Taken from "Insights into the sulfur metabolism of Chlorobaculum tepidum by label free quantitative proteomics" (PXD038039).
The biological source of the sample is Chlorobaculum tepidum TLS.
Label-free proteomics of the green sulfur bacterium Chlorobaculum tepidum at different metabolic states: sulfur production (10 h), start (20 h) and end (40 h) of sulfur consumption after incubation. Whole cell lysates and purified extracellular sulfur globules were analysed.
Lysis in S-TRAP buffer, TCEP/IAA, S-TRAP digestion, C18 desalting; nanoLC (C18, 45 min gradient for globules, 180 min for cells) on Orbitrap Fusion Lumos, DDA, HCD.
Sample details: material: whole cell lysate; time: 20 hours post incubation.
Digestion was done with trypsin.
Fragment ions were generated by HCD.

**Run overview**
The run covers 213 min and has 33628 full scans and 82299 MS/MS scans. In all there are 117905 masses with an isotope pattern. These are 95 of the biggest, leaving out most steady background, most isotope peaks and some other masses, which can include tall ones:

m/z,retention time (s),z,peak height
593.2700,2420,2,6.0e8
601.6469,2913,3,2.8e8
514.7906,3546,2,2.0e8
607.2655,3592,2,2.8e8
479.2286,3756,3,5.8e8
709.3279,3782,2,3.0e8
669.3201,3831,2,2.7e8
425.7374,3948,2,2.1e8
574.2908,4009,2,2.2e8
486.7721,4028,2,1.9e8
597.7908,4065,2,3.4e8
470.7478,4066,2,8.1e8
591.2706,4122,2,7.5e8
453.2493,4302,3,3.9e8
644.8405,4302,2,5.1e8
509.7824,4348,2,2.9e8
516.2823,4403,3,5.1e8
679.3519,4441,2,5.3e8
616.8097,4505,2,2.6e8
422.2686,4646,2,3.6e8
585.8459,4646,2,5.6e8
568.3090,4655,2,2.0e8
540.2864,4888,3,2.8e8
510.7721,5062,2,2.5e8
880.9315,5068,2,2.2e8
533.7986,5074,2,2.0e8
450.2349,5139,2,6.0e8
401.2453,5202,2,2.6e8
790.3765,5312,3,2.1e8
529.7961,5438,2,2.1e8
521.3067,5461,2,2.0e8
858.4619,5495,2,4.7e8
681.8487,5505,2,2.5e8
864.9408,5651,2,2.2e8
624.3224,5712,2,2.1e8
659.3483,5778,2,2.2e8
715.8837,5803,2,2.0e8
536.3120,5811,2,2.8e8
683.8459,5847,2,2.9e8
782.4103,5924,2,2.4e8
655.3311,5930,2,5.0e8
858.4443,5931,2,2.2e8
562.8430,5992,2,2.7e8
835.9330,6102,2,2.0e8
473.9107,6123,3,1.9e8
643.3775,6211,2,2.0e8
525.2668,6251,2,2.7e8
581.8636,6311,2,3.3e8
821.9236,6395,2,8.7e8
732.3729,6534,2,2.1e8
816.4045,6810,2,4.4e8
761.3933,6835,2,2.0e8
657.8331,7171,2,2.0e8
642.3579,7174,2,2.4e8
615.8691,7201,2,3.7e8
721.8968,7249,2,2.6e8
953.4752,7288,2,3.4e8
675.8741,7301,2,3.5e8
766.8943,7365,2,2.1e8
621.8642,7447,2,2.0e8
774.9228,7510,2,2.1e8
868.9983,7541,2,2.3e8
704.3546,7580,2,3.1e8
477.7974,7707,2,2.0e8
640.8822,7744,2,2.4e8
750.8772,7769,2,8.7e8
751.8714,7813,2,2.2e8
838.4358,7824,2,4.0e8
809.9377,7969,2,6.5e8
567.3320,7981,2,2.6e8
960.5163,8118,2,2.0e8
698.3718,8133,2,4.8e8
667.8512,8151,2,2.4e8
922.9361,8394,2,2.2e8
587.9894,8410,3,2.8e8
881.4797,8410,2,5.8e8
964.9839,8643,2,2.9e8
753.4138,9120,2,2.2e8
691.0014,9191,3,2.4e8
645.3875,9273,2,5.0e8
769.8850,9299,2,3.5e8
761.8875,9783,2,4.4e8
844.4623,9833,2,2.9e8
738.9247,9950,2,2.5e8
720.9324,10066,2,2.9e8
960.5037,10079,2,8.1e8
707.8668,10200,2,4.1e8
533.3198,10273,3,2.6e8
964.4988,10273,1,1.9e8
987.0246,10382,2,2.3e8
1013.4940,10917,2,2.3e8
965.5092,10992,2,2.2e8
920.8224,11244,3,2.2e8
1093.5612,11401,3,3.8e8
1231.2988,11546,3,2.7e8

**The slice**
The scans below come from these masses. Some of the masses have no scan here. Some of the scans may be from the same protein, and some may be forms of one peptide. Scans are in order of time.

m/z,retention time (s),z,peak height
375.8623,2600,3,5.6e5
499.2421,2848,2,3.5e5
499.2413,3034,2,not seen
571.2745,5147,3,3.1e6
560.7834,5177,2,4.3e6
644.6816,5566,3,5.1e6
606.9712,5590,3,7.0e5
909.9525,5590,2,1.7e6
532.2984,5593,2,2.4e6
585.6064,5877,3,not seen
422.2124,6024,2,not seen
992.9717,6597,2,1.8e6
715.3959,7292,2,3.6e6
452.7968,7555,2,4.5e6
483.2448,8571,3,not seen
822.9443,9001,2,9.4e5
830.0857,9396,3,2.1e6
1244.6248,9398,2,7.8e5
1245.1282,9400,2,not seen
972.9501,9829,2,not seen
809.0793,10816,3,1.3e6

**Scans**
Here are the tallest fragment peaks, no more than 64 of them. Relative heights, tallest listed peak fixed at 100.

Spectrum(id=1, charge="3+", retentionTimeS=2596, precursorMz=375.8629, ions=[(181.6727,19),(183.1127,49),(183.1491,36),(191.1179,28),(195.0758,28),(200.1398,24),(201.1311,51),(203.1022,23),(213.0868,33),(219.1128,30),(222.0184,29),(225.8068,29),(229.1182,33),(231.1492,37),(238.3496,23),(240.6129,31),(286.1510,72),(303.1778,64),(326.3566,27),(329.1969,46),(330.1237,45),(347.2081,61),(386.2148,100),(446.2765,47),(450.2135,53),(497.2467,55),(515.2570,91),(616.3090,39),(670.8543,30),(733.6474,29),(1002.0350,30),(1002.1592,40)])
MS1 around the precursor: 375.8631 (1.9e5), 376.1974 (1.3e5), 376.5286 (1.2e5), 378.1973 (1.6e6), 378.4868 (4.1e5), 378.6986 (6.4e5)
Leading candidate: KAFVTEM[Oxidation]QR (almost certain, 98%)
Peaks accounted for: 386.2148 -> y3-CH4SO+, 515.2570 -> y4-CH4SO+, 286.1510 -> y2-NH3+, 303.1778 -> y2+, 347.2081 -> b3+, 450.2135 -> y3+, 183.1127 -> b2-NH3+, 446.2765 -> b4+, 329.1969 -> b3-H2O+, 616.3090 -> y5-CH4SO+, 200.1398 -> b2+

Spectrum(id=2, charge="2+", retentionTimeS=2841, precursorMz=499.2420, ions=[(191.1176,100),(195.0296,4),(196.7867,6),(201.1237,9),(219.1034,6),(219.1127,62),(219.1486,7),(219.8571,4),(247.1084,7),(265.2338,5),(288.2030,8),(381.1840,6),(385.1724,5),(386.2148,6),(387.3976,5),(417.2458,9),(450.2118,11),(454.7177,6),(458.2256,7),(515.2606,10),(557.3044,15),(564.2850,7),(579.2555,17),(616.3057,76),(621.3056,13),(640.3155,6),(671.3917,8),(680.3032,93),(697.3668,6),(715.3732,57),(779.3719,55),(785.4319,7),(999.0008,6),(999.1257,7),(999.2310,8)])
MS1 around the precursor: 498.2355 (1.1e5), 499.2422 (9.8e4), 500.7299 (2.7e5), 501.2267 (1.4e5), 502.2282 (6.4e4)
Leading candidate: AFVTEM[Oxidation]QR (almost certain, 99%)
Peaks accounted for: 191.1176 -> a2+, 680.3032 -> y5+, 616.3057 -> y5-CH4SO+, 219.1127 -> b2+, 715.3732 -> y6-CH4SO+, 779.3719 -> y6+, 579.2555 -> y4+, 450.2118 -> y3+, 515.2606 -> y4-CH4SO+, 201.1237 -> VT internal, 386.2148 -> y3-CH4SO+, 454.7177 -> y7-H2O++, 381.1840 -> y6-H2O++

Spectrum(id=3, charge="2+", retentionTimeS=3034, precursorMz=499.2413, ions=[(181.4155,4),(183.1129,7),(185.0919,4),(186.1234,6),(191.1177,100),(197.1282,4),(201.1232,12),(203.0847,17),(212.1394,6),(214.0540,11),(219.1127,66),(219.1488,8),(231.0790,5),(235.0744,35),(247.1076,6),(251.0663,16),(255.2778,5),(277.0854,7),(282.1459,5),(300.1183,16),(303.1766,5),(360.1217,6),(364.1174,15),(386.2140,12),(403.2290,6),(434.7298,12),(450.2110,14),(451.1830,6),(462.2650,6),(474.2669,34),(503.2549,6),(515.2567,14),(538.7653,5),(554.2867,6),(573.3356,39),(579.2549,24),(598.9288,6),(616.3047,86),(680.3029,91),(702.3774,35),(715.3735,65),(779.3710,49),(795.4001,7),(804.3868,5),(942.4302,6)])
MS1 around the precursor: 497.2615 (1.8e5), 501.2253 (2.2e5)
Same precursor as scan 2, but 3 min later. Recurring here: that scan's b2+, y3+, y4+, y5+ and y6+.
Leading candidate: AFVTEM[Oxidation]QR (almost certain, 99%)
Peaks accounted for: 191.1177 -> a2+, 680.3029 -> y5+, 616.3047 -> y5-CH4SO+, 219.1127 -> b2+, 715.3735 -> y6-CH4SO+, 779.3710 -> y6+, 579.2549 -> y4+, 450.2110 -> y3+, 515.2567 -> y4-CH4SO+, 386.2140 -> y3-CH4SO+, 303.1766 -> y2+
Likely also present: M[Oxidation]M[Oxidation]EVAIDR/2 at m/z 498.73, with 403.2290 -> y3+, 474.2669 -> y4+, 573.3356 -> y5+, 702.3774 -> y6+

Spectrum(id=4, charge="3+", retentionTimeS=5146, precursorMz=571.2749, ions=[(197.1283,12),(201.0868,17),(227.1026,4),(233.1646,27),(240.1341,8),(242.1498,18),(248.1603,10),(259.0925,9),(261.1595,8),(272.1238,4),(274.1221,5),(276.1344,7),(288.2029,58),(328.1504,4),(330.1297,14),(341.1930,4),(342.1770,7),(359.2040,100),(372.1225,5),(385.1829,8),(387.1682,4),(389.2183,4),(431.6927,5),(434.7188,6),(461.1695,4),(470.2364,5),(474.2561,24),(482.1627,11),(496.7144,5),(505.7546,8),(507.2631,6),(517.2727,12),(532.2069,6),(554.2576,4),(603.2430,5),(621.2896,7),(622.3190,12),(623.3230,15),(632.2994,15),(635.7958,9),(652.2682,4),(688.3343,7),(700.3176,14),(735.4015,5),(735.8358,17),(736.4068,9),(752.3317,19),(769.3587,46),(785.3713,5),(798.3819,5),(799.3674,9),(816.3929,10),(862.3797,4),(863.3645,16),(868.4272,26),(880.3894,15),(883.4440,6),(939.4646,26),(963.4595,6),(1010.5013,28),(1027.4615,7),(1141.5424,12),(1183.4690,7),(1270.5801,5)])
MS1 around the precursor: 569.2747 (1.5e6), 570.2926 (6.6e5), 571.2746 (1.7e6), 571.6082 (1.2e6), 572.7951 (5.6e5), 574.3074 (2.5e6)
Leading candidate: AAVAEEMAAVHDNDLR (almost certain, 99%)
Peaks accounted for: 288.2029 -> y2+, 769.3587 -> y6+, 1010.5013 -> y9+, 939.4646 -> y8+, 868.4272 -> y7+, 752.3317 -> y6-NH3+, 242.1498 -> b3+, 735.8358 -> y13++, 201.0868 -> AE internal, 632.2994 -> y5+, 330.1297 -> AEE internal, 700.3176 -> y12++, 517.2727 -> y4+, 1141.5424 -> y10+, 482.1627 -> HDND internal, 259.0925 -> EE internal, 635.7958 -> y11++, 505.7546 -> y9++, 385.1829 -> y6++, 434.7188 -> y7++, 470.2364 -> y8++, 1270.5801 -> y11+, 274.1221 -> MAA internal, 785.3713 -> y14++, 461.1695 -> AEEM internal
Likely also present: IFQMM[Oxidation]PETK/2 at m/z 570.78, with 248.1603 -> y2+, 261.1595 -> b2+, 389.2183 -> b3+, 474.2561 -> y4+, 621.2896 -> y5+, 880.3894 -> y7+, 1027.4615 -> y8+

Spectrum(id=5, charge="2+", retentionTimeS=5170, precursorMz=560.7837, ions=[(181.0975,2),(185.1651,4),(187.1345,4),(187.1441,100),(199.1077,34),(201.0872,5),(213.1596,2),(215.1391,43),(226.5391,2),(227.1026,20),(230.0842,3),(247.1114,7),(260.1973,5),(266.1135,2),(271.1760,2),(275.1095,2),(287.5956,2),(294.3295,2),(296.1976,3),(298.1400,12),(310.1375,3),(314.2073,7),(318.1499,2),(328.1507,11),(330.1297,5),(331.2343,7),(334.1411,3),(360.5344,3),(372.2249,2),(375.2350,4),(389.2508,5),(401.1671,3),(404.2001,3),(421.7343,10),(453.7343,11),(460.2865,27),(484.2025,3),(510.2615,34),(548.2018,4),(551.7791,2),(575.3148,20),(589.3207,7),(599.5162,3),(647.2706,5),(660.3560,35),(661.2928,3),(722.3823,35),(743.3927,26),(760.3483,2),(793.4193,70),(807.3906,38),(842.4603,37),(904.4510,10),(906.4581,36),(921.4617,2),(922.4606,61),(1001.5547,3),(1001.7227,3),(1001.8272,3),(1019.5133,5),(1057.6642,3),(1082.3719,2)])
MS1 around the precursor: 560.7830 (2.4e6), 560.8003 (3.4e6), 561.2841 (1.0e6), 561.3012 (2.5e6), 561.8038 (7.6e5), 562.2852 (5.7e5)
Leading candidate: TPEAFDATLR (almost certain, 99%)
Peaks accounted for: 793.4193 -> y7+, 922.4606 -> y8+, 722.3823 -> y6+, 199.1077 -> b2+, 510.2615 -> y9++, 460.2865 -> y4+, 575.3148 -> y5+, 227.1026 -> PE internal, 298.1400 -> PEA internal, 328.1507 -> b3+, 904.4510 -> y8-H2O+, 389.2508 -> y3+, 201.0872 -> EA internal, 1019.5133 -> y9+, 334.1411 -> AFD internal, 310.1375 -> b3-H2O+, 372.2249 -> y3-NH3+, 551.7791 -> precursor-H2O++, 271.1760 -> y2-NH3+, 181.0975 -> b2-H2O+
Likely also present: TLVM[Oxidation]AEEALK/2 at m/z 560.80, with 215.1391 -> b2+, 260.1973 -> y2+, 314.2073 -> b3+, 331.2343 -> y3+, 589.3207 -> y5+, 660.3560 -> y6+, 807.3906 -> y7+, 906.4581 -> y8+

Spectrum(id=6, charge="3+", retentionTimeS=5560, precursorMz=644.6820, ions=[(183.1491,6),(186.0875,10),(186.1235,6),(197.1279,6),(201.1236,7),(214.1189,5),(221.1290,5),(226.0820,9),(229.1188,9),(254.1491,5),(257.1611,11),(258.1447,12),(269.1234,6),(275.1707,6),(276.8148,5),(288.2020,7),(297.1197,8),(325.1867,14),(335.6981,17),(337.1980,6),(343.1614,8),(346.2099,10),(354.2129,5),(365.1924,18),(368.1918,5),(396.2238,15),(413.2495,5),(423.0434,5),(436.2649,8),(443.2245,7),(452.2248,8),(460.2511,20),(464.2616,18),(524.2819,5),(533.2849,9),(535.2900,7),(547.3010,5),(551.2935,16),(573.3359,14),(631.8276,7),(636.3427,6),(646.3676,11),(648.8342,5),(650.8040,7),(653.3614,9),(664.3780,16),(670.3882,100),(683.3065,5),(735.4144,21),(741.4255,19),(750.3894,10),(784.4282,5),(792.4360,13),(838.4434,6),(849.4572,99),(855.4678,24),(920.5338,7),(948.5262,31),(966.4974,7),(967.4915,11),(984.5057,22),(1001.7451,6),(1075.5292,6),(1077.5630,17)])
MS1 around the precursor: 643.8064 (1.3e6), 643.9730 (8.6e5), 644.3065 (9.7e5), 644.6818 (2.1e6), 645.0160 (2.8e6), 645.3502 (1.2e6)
Leading candidate: VGAHVSIAGGVENAPLNAQK (almost certain, 99%)
Peaks accounted for: 670.3882 -> y6+, 849.4572 -> b10+, 948.5262 -> b11+, 855.4678 -> y8+, 984.5057 -> y9+, 735.4144 -> b8+, 460.2511 -> y4+, 741.4255 -> y7+, 464.2616 -> b5+, 365.1924 -> b4+, 335.6981 -> y6++, 1077.5630 -> b12+, 551.2935 -> b6+, 664.3780 -> b7+, 396.2238 -> NAPL internal, 325.1867 -> PLN internal, 573.3359 -> y5+, 792.4360 -> b9+, 258.1447 -> y2-NH3+, 646.3676 -> b7-H2O+, 257.1611 -> y2-H2O+, 967.4915 -> y9-NH3+, 346.2099 -> y3+, 186.0875 -> NA internal, 229.1188 -> VE internal, 653.3614 -> y6-NH3+, 533.2849 -> b6-H2O+, 343.1614 -> VEN internal, 436.2649 -> a5+, 920.5338 -> a11+, 966.4974 -> y9-H2O+, 631.8276 -> b14++, 201.1236 -> SI internal, 443.2245 -> y4-NH3+, 337.1980 -> a4+, 275.1707 -> y2+, 838.4434 -> y8-NH3+, 524.2819 -> PLNAQ internal, 214.1189 -> GGV internal, 784.4282 -> y16++

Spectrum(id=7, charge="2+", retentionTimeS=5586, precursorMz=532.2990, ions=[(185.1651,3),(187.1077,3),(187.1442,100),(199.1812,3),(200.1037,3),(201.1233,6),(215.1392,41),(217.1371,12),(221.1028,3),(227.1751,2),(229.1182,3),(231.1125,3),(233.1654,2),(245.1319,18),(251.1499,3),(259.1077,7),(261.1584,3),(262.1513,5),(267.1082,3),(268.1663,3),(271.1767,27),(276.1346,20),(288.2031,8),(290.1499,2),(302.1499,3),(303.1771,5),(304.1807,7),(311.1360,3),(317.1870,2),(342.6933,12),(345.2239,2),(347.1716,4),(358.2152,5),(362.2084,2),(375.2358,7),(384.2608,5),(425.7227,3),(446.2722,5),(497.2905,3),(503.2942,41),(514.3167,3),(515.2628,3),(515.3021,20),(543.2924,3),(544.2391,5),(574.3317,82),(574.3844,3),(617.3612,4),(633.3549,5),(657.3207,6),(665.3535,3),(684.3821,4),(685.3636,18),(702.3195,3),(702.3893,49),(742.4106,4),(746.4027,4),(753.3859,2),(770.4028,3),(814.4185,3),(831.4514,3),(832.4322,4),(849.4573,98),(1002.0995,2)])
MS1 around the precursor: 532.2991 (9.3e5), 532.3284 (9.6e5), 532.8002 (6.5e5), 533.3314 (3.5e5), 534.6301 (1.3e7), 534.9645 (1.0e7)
Leading candidate: TLFQAGAISR (almost certain, 99%)
Peaks accounted for: 187.1442 -> a2+, 849.4573 -> y8+, 574.3317 -> y6+, 702.3893 -> y7+, 215.1392 -> b2+, 503.2942 -> y5+, 276.1346 -> FQ internal, 685.3636 -> y7-NH3+, 342.6933 -> y7-H2O++, 375.2358 -> y3+, 201.1233 -> IS internal, 262.1513 -> y2+, 446.2722 -> y4+, 832.4322 -> y8-NH3+, 684.3821 -> y7-H2O+, 347.1716 -> FQA internal, 261.1584 -> LF internal, 200.1037 -> QA internal, 831.4514 -> y8-H2O+, 543.2924 -> b5-H2O+, 233.1654 -> LF-CO internal, 362.2084 -> b3+

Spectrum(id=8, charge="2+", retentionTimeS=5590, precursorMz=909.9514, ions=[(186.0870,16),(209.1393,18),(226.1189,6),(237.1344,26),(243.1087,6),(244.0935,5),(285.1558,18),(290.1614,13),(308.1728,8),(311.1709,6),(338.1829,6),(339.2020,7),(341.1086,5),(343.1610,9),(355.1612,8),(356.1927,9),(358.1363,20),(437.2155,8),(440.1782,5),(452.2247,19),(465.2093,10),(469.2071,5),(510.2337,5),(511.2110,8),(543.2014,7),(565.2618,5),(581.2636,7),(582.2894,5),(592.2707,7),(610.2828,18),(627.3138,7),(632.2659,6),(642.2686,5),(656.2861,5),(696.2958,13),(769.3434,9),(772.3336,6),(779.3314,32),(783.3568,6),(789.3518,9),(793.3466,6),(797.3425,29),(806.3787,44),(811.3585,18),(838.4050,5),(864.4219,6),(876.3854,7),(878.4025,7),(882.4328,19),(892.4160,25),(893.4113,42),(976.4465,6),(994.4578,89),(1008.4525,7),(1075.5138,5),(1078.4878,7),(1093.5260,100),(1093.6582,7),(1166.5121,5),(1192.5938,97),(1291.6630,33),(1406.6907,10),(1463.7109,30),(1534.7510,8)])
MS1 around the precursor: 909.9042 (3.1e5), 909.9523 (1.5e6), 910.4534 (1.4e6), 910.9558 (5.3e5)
Leading candidate: GLNAGDVVVTSPQENYR (almost certain, 99%)
Peaks accounted for: 1093.5260 -> y9+, 1192.5938 -> y10+, 994.4578 -> y8+, 806.3787 -> y6+, 893.4113 -> y7+, 1291.6630 -> y11+, 1463.7109 -> y13+, 358.1363 -> NAGD internal, 452.2247 -> y3+, 285.1558 -> b3+, 610.2828 -> b7-NH3+, 186.0870 -> NA internal, 1406.6907 -> y12+, 789.3518 -> y6-NH3+, 343.1610 -> AGDV internal, 356.1927 -> b4+, 1534.7510 -> y14+, 355.1612 -> PQE internal, 511.2110 -> b6-NH3+, 627.3138 -> b7+, 581.2636 -> y4+, 876.3854 -> y7-NH3+, 976.4465 -> y8-H2O+, 338.1829 -> y2+, 226.1189 -> PQ internal, 243.1087 -> NAG internal, 632.2659 -> PQENY internal, 244.0935 -> EN internal, 1075.5138 -> y9-H2O+, 469.2071 -> PQEN internal, 510.2337 -> b6-H2O+

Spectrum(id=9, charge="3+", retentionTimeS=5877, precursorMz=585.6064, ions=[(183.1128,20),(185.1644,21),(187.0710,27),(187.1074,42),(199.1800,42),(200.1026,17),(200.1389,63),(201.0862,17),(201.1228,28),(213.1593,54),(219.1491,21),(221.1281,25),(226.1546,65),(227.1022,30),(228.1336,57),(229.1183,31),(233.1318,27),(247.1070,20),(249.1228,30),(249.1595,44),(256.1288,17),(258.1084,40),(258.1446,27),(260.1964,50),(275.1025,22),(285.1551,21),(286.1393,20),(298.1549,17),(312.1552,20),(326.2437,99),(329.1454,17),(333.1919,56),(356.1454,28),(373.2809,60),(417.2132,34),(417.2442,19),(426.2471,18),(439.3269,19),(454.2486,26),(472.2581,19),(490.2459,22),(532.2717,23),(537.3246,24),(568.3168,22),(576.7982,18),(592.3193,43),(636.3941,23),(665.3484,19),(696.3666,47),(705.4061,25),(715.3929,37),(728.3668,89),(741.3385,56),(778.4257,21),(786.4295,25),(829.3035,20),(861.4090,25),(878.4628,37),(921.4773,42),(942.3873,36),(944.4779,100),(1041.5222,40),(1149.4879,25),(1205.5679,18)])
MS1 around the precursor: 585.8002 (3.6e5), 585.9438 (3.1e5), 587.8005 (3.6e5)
Leading candidate: SSVFEEEHQSYVWK (about even, 60%)
Peaks accounted for: 333.1919 -> y2+, 741.3385 -> y11++, 1205.5679 -> y9+, 256.1288 -> b3-H2O+

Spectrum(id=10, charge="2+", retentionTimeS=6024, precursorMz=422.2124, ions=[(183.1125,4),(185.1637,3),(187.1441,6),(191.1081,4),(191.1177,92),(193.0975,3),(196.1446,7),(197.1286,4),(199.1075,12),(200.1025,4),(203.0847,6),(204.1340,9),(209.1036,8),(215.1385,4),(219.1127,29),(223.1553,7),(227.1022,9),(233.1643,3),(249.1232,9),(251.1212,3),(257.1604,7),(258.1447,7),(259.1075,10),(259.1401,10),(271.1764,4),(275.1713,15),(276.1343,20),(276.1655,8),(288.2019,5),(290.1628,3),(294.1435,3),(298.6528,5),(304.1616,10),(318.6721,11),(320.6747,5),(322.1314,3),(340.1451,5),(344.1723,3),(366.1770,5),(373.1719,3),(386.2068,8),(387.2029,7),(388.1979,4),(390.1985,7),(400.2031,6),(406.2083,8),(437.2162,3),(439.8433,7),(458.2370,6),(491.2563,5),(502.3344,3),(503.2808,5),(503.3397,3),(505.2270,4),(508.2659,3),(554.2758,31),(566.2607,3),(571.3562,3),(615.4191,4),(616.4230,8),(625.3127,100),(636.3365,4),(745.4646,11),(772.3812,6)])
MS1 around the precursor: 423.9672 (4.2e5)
Leading candidate: AFAMFTR (almost certain, 99%)
Peaks accounted for: 625.3127 -> y5+, 191.1177 -> a2+, 554.2758 -> y4+, 219.1127 -> b2+, 259.1401 -> y2-NH3+, 249.1232 -> FT internal, 276.1655 -> y2+, 406.2083 -> y3-NH3+, 203.0847 -> AM internal, 772.3812 -> y6+

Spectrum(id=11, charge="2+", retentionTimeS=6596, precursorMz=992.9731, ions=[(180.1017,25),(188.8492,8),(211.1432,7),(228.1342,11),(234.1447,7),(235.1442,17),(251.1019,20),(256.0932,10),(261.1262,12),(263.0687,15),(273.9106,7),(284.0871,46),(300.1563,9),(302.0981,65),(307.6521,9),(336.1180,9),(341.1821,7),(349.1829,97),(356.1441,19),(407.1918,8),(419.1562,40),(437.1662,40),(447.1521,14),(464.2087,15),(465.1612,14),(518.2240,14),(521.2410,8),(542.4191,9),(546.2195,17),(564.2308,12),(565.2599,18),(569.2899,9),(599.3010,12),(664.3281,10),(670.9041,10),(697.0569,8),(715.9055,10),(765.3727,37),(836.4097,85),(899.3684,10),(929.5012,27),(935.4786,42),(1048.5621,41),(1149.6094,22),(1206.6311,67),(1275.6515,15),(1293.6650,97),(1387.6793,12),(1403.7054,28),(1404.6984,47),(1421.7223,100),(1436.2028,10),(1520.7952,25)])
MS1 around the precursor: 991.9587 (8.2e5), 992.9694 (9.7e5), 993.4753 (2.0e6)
Leading candidate: EGDYVQSGTLVATVTDSSR (almost certain, 99%)
Peaks accounted for: 1421.7223 -> y14+, 1293.6650 -> y13+, 349.1829 -> y3+, 836.4097 -> y8+, 1206.6311 -> y12+, 302.0981 -> b3+, 1404.6984 -> y14-NH3+, 284.0871 -> b3-H2O+, 935.4786 -> y9+, 1048.5621 -> y10+, 437.1662 -> a4+, 765.3727 -> y7+, 1403.7054 -> y14-H2O+, 1520.7952 -> y15+, 1149.6094 -> y11+, 565.2599 -> y5+, 546.2195 -> b5-H2O+, 1275.6515 -> y13-H2O+, 464.2087 -> y4+, 447.1521 -> b4-H2O+, 465.1612 -> b4+, 564.2308 -> b5+, 228.1342 -> VQ internal, 664.3281 -> y6+, 336.1180 -> GDY internal

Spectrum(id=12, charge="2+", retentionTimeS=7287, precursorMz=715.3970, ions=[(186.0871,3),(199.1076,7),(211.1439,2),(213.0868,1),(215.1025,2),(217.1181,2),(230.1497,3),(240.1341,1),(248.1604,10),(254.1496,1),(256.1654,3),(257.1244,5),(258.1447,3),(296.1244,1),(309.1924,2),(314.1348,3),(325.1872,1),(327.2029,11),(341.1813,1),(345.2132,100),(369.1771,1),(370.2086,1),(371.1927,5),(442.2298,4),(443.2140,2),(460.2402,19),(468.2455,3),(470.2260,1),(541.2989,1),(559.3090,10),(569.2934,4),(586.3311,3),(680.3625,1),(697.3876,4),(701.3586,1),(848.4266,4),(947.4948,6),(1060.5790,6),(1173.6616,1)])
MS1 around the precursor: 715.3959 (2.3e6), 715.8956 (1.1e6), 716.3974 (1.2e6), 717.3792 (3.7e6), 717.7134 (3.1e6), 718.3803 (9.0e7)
Leading candidate: GQAIIVFDSVQPR (highly likely, 90%)
Peaks accounted for: 1060.5790 -> y9+, 947.4948 -> y8+, 257.1244 -> b3+, 848.4266 -> y7+, 586.3311 -> y5+, 186.0871 -> b2+, 370.2086 -> b4+, 701.3586 -> y6+, 1173.6616 -> y10+

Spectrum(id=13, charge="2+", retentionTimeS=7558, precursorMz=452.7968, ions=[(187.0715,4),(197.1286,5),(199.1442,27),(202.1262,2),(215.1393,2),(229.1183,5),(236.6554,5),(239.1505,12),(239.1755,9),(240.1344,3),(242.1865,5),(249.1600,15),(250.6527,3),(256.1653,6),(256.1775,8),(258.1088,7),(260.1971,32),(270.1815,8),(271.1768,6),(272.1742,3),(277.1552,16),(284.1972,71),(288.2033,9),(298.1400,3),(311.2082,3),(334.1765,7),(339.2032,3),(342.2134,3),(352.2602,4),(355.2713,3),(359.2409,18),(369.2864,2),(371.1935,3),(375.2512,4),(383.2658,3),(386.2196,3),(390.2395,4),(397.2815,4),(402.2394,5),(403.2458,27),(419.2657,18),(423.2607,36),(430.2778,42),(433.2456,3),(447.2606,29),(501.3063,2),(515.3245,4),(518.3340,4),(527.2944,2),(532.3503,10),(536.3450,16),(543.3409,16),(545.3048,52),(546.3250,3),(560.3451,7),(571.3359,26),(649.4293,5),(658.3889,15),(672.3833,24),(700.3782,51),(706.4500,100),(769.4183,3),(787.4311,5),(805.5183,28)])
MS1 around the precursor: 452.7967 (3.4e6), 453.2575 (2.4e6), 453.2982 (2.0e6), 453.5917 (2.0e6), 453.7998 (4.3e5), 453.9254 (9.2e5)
Leading candidate: VVGLLYLK (almost certain, 99%)
Peaks accounted for: 706.4500 -> y6+, 284.1972 -> GLL internal, 423.2607 -> y3+, 260.1971 -> y2+, 447.2606 -> GLLY internal, 805.5183 -> y7+, 199.1442 -> b2+, 536.3450 -> y4+, 270.1815 -> VGL internal, 256.1653 -> b3+, 242.1865 -> y2-H2O+, 649.4293 -> y5+, 518.3340 -> y4-H2O+, 390.2395 -> LLY internal, 383.2658 -> VGLL internal
Likely also present: VRFPAELDAAIR/3 at m/z 453.26, with 256.1775 -> b2+, 288.2033 -> y2+, 359.2409 -> y3+, 403.2458 -> b3+, 430.2778 -> y4+, 545.3048 -> y5+, 571.3359 -> b5+, 658.3889 -> y6+, 700.3782 -> b6+, 787.4311 -> y7+

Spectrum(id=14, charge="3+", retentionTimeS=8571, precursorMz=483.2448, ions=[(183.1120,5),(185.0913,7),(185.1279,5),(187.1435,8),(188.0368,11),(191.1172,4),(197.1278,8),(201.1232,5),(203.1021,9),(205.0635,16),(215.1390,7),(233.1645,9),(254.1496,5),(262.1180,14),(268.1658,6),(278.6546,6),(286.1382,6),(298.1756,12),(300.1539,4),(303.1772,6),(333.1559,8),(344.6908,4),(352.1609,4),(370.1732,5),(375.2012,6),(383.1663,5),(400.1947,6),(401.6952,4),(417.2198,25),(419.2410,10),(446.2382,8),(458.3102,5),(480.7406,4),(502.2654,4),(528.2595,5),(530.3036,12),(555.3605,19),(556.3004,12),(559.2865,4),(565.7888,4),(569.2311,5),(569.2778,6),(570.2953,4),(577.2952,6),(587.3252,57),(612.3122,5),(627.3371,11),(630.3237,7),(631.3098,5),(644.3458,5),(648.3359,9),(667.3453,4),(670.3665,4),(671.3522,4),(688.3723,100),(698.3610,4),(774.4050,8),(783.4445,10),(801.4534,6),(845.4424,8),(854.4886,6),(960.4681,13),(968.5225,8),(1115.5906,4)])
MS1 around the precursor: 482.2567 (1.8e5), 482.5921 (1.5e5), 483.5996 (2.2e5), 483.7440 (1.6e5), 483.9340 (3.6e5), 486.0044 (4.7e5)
Leading candidate: GM[Oxidation]IGIDAFAHIMR (almost certain, 99%)
Peaks accounted for: 205.0635 -> b2+, 960.4681 -> y8+, 556.3004 -> y4+, 627.3371 -> y5+, 419.2410 -> y3+, 774.4050 -> y6+, 845.4424 -> y7+, 278.6546 -> y4++, 254.1496 -> b3-CH4SO+, 565.7888 -> y10++, 480.7406 -> y8++
Likely also present: TTIFNALTGLNQR/3 at m/z 483.60, with 203.1021 -> b2+, 303.1772 -> y2+, 417.2198 -> y3+, 530.3036 -> y4+, 577.2952 -> b5+, 587.3252 -> y5+, 648.3359 -> b6+, 688.3723 -> y6+, 801.4534 -> y7+

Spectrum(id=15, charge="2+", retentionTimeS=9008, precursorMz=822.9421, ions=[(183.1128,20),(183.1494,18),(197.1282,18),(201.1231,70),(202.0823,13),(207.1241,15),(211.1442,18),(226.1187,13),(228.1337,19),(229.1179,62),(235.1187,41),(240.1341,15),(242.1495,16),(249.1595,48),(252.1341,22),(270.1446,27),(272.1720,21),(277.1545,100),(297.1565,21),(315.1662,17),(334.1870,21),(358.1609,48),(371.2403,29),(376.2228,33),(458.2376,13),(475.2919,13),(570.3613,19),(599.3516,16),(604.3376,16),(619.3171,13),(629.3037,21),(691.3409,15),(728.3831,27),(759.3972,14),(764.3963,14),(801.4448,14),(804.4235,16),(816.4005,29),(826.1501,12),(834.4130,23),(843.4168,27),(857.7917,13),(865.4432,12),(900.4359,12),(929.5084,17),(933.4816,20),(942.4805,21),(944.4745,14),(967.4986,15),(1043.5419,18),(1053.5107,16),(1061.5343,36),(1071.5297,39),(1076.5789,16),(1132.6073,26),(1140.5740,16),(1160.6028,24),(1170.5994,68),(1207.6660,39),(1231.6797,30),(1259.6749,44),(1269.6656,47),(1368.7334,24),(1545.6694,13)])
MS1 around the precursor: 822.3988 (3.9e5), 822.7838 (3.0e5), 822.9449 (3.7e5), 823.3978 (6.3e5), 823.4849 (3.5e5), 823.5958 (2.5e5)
Leading candidate: YLVVVEVDELDVPR (almost certain, 99%)
Peaks accounted for: 277.1545 -> b2+, 1170.5994 -> y10+, 358.1609 -> DEL internal, 249.1595 -> a2+, 1269.6656 -> y11+, 1071.5297 -> y9+, 376.2228 -> b3+, 371.2403 -> y3+, 843.4168 -> y7+, 1368.7334 -> y12+, 942.4805 -> y8+, 272.1720 -> y2+, 599.3516 -> y5+, 1053.5107 -> y9-H2O+, 475.2919 -> b4+

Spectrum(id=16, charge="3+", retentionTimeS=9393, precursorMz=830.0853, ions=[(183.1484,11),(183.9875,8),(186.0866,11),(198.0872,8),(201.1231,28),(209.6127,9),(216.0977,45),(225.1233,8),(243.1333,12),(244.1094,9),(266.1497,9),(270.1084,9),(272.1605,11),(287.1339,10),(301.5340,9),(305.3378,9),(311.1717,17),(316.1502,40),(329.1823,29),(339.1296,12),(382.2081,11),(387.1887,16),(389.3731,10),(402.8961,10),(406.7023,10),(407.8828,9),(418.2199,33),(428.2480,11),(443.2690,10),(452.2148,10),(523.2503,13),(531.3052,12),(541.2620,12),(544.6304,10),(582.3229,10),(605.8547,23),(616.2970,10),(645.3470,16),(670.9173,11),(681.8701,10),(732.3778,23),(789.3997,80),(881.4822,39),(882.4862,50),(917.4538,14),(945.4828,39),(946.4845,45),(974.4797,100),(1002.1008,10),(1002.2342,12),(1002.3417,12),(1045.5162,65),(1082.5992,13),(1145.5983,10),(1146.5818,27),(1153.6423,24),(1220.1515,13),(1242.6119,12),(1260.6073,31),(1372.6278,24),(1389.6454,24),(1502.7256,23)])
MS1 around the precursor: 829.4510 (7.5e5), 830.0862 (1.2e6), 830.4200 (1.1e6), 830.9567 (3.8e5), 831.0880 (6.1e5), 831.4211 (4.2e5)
Leading candidate: SLDATAGVTAVIENTAGQGSNLGWR (almost certain, 99%)
Peaks accounted for: 974.4797 -> y9+, 789.3997 -> y7+, 1045.5162 -> y10+, 216.0977 -> NT internal, 316.1502 -> b3+, 418.2199 -> y3+, 1260.6073 -> y12+, 329.1823 -> TAGV internal, 201.1231 -> b2+, 1372.6278 -> y13-NH3+, 1389.6454 -> y13+, 732.3778 -> y6+, 1502.7256 -> y14+, 645.3470 -> y5+, 387.1887 -> b4+, 917.4538 -> y8+, 243.1333 -> IE internal, 541.2620 -> b6-H2O+, 531.3052 -> y4+, 272.1605 -> VTA internal, 186.0866 -> GQ internal, 287.1339 -> NTA internal, 616.2970 -> b7+, 209.6127 -> y3++, 244.1094 -> GW internal, 198.0872 -> NT-H2O internal, 225.1233 -> IE-H2O internal

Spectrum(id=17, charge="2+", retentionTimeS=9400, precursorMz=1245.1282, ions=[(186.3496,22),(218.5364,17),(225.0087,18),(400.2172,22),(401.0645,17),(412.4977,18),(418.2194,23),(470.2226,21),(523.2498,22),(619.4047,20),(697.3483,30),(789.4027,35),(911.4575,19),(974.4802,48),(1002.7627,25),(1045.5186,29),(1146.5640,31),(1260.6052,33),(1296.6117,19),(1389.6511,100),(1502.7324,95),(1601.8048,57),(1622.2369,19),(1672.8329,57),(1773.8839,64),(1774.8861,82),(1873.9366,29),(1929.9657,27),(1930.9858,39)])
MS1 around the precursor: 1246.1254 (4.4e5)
Leading candidate: SLDATAGVTAVIENTAGQGSNLGWR via the M+1 peak (almost certain, 99%)
Peaks accounted for: 1389.6511 -> y13+, 1502.7324 -> y14+, 1774.8861 -> y17+ 13C, 1773.8839 -> y17+, 1672.8329 -> y16+, 1601.8048 -> y15+, 974.4802 -> y9+, 789.4027 -> y7+, 1260.6052 -> y12+, 1146.5640 -> y11+, 697.3483 -> b8-H2O+, 1045.5186 -> y10+, 1929.9657 -> y19+, 418.2194 -> y3+, 470.2226 -> b5-H2O+

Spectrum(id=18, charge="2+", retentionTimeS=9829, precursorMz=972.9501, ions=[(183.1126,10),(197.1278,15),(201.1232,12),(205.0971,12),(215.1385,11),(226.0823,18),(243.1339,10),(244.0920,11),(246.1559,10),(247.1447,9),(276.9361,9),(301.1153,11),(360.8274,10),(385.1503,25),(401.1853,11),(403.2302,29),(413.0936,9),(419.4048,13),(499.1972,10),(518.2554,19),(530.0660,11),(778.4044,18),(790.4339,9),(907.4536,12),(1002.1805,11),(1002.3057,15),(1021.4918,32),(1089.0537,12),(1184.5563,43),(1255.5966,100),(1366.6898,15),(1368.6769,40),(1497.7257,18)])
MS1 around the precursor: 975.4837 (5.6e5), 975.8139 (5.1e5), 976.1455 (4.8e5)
Leading candidate: ENGFEIAYNEFIDVER (almost certain, 99%)
Peaks accounted for: 1255.5966 -> y10+, 1184.5563 -> y9+, 1368.6769 -> y11+, 1021.4918 -> y8+, 403.2302 -> y3+, 518.2554 -> y4+, 1497.7257 -> y12+, 778.4044 -> y6+, 226.0823 -> b2-H2O+, 205.0971 -> GF internal, 907.4536 -> y7+, 244.0920 -> b2+, 301.1153 -> b3+, 215.1385 -> EI-CO internal, 243.1339 -> EI internal

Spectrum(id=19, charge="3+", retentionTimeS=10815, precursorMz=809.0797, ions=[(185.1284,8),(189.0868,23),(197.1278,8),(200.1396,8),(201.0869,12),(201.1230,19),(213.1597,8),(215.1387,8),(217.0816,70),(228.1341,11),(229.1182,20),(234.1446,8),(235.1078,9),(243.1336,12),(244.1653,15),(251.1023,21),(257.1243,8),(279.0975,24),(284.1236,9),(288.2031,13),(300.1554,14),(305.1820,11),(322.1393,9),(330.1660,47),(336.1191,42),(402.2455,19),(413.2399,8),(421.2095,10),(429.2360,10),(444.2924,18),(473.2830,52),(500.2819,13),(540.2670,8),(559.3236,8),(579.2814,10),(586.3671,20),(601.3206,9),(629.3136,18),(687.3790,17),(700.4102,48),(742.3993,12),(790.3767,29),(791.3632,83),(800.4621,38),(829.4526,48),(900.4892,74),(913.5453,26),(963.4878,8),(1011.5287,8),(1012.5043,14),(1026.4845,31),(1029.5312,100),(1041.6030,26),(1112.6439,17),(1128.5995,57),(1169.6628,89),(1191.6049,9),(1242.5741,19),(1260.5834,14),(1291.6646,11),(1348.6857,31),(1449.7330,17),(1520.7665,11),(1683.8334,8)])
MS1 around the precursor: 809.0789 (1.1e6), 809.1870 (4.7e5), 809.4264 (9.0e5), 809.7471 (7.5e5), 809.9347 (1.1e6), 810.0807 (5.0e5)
Leading candidate: SELVEAIYATGYVEAENIANLR (almost certain, 99%)
Peaks accounted for: 1029.5312 -> y9+, 900.4892 -> y8+, 217.0816 -> b2+, 1128.5995 -> y10+, 473.2830 -> y4+, 829.4526 -> y7+, 700.4102 -> y6+, 330.1660 -> b3+, 1348.6857 -> y12+, 189.0868 -> a2+, 586.3671 -> y5+, 229.1182 -> VE internal, 201.1230 -> VE-CO internal, 402.2455 -> y3+, 629.3136 -> b6+, 1449.7330 -> y13+, 300.1554 -> VEA internal, 1012.5043 -> y9-NH3+, 288.2031 -> y2+, 742.3993 -> b7+, 201.0869 -> EA internal, 243.1336 -> EL internal, 1291.6646 -> y11+, 1520.7665 -> y14+, 228.1341 -> NI internal, 429.2360 -> b4+, 421.2095 -> TGYV internal, 322.1393 -> TGY internal, 601.3206 -> a6+, 235.1078 -> YA internal, 200.1396 -> NI-CO internal, 540.2670 -> b5-H2O+, 413.2399 -> LVEA internal, 1011.5287 -> y9-H2O+, 185.1284 -> AI internal, 1683.8334 -> y15+, 213.1597 -> LV internal, 215.1387 -> EL-CO internal
Likely also present: DYGIGAQILQDLGVR/2 at m/z 809.43, with 279.0975 -> b2+, 336.1191 -> b3+, 444.2924 -> y4+, 559.3236 -> y5+, 687.3790 -> y6+, 800.4621 -> y7+, 913.5453 -> y8+, 1041.6030 -> y9+, 1112.6439 -> y10+, 1169.6628 -> y11+

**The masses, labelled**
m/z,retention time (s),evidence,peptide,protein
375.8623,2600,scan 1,KAFVTEM[Oxidation]QR,nfo
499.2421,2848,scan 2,AFVTEM[Oxidation]QR,nfo
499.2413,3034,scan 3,AFVTEM[Oxidation]QR,nfo
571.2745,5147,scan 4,AAVAEEMAAVHDNDLR,"Membrane fusion protein, putative (Q8KF67)"
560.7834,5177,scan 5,TPEAFDATLR,nfo
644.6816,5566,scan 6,VGAHVSIAGGVENAPLNAQK,nfo
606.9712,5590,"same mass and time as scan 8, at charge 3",GLNAGDVVVTSPQENYR,"Membrane fusion protein, putative (Q8KF67)"
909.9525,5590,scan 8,GLNAGDVVVTSPQENYR,"Membrane fusion protein, putative (Q8KF67)"
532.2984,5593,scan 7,TLFQAGAISR,"Membrane fusion protein, putative (Q8KF67)"
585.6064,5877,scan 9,SSVFEEEHQSYVWK (uncertain),"Membrane fusion protein, putative (Q8KF67), if the peptide is right"
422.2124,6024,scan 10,AFAMFTR,nfo
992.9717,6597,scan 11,EGDYVQSGTLVATVTDSSR,"Membrane fusion protein, putative (Q8KF67)"
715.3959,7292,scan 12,GQAIIVFDSVQPR,"Membrane fusion protein, putative (Q8KF67)"
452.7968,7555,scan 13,VVGLLYLK,nfo
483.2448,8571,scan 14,GM[Oxidation]IGIDAFAHIMR,nfo
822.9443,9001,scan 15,YLVVVEVDELDVPR,"Membrane fusion protein, putative (Q8KF67)"
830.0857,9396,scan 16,SLDATAGVTAVIENTAGQGSNLGWR,nfo
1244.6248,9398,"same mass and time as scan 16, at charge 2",SLDATAGVTAVIENTAGQGSNLGWR,nfo
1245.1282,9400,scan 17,SLDATAGVTAVIENTAGQGSNLGWR via the M+1 peak,nfo
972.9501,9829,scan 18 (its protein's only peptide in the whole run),ENGFEIAYNEFIDVER,MPN domain-containing protein (Q8KBV9) (rests on one peptide)
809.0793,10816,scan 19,SELVEAIYATGYVEAENIANLR,"Membrane fusion protein, putative (Q8KF67)"

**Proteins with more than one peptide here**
- Scans 1, 2, 3, 5, 6, 10, 13, 14, 16 and 17: 8 peptides of Probable endonuclease 4 (nfo, Q8KFL0). These scans cover residues 4-23, 28-34, 89-97, 133-157, 192-201, 206-213 and 237-249 of its 281 residues.
- Scans 4, 7, 8, 11, 12, 15 and 19: 7 peptides of Membrane fusion protein, putative (CT0464, Q8KF67). These scans cover residues 43-64, 85-97, 105-120, 126-135, 186-218 and 331-347 of its 363 residues. Scan 9 may belong here too.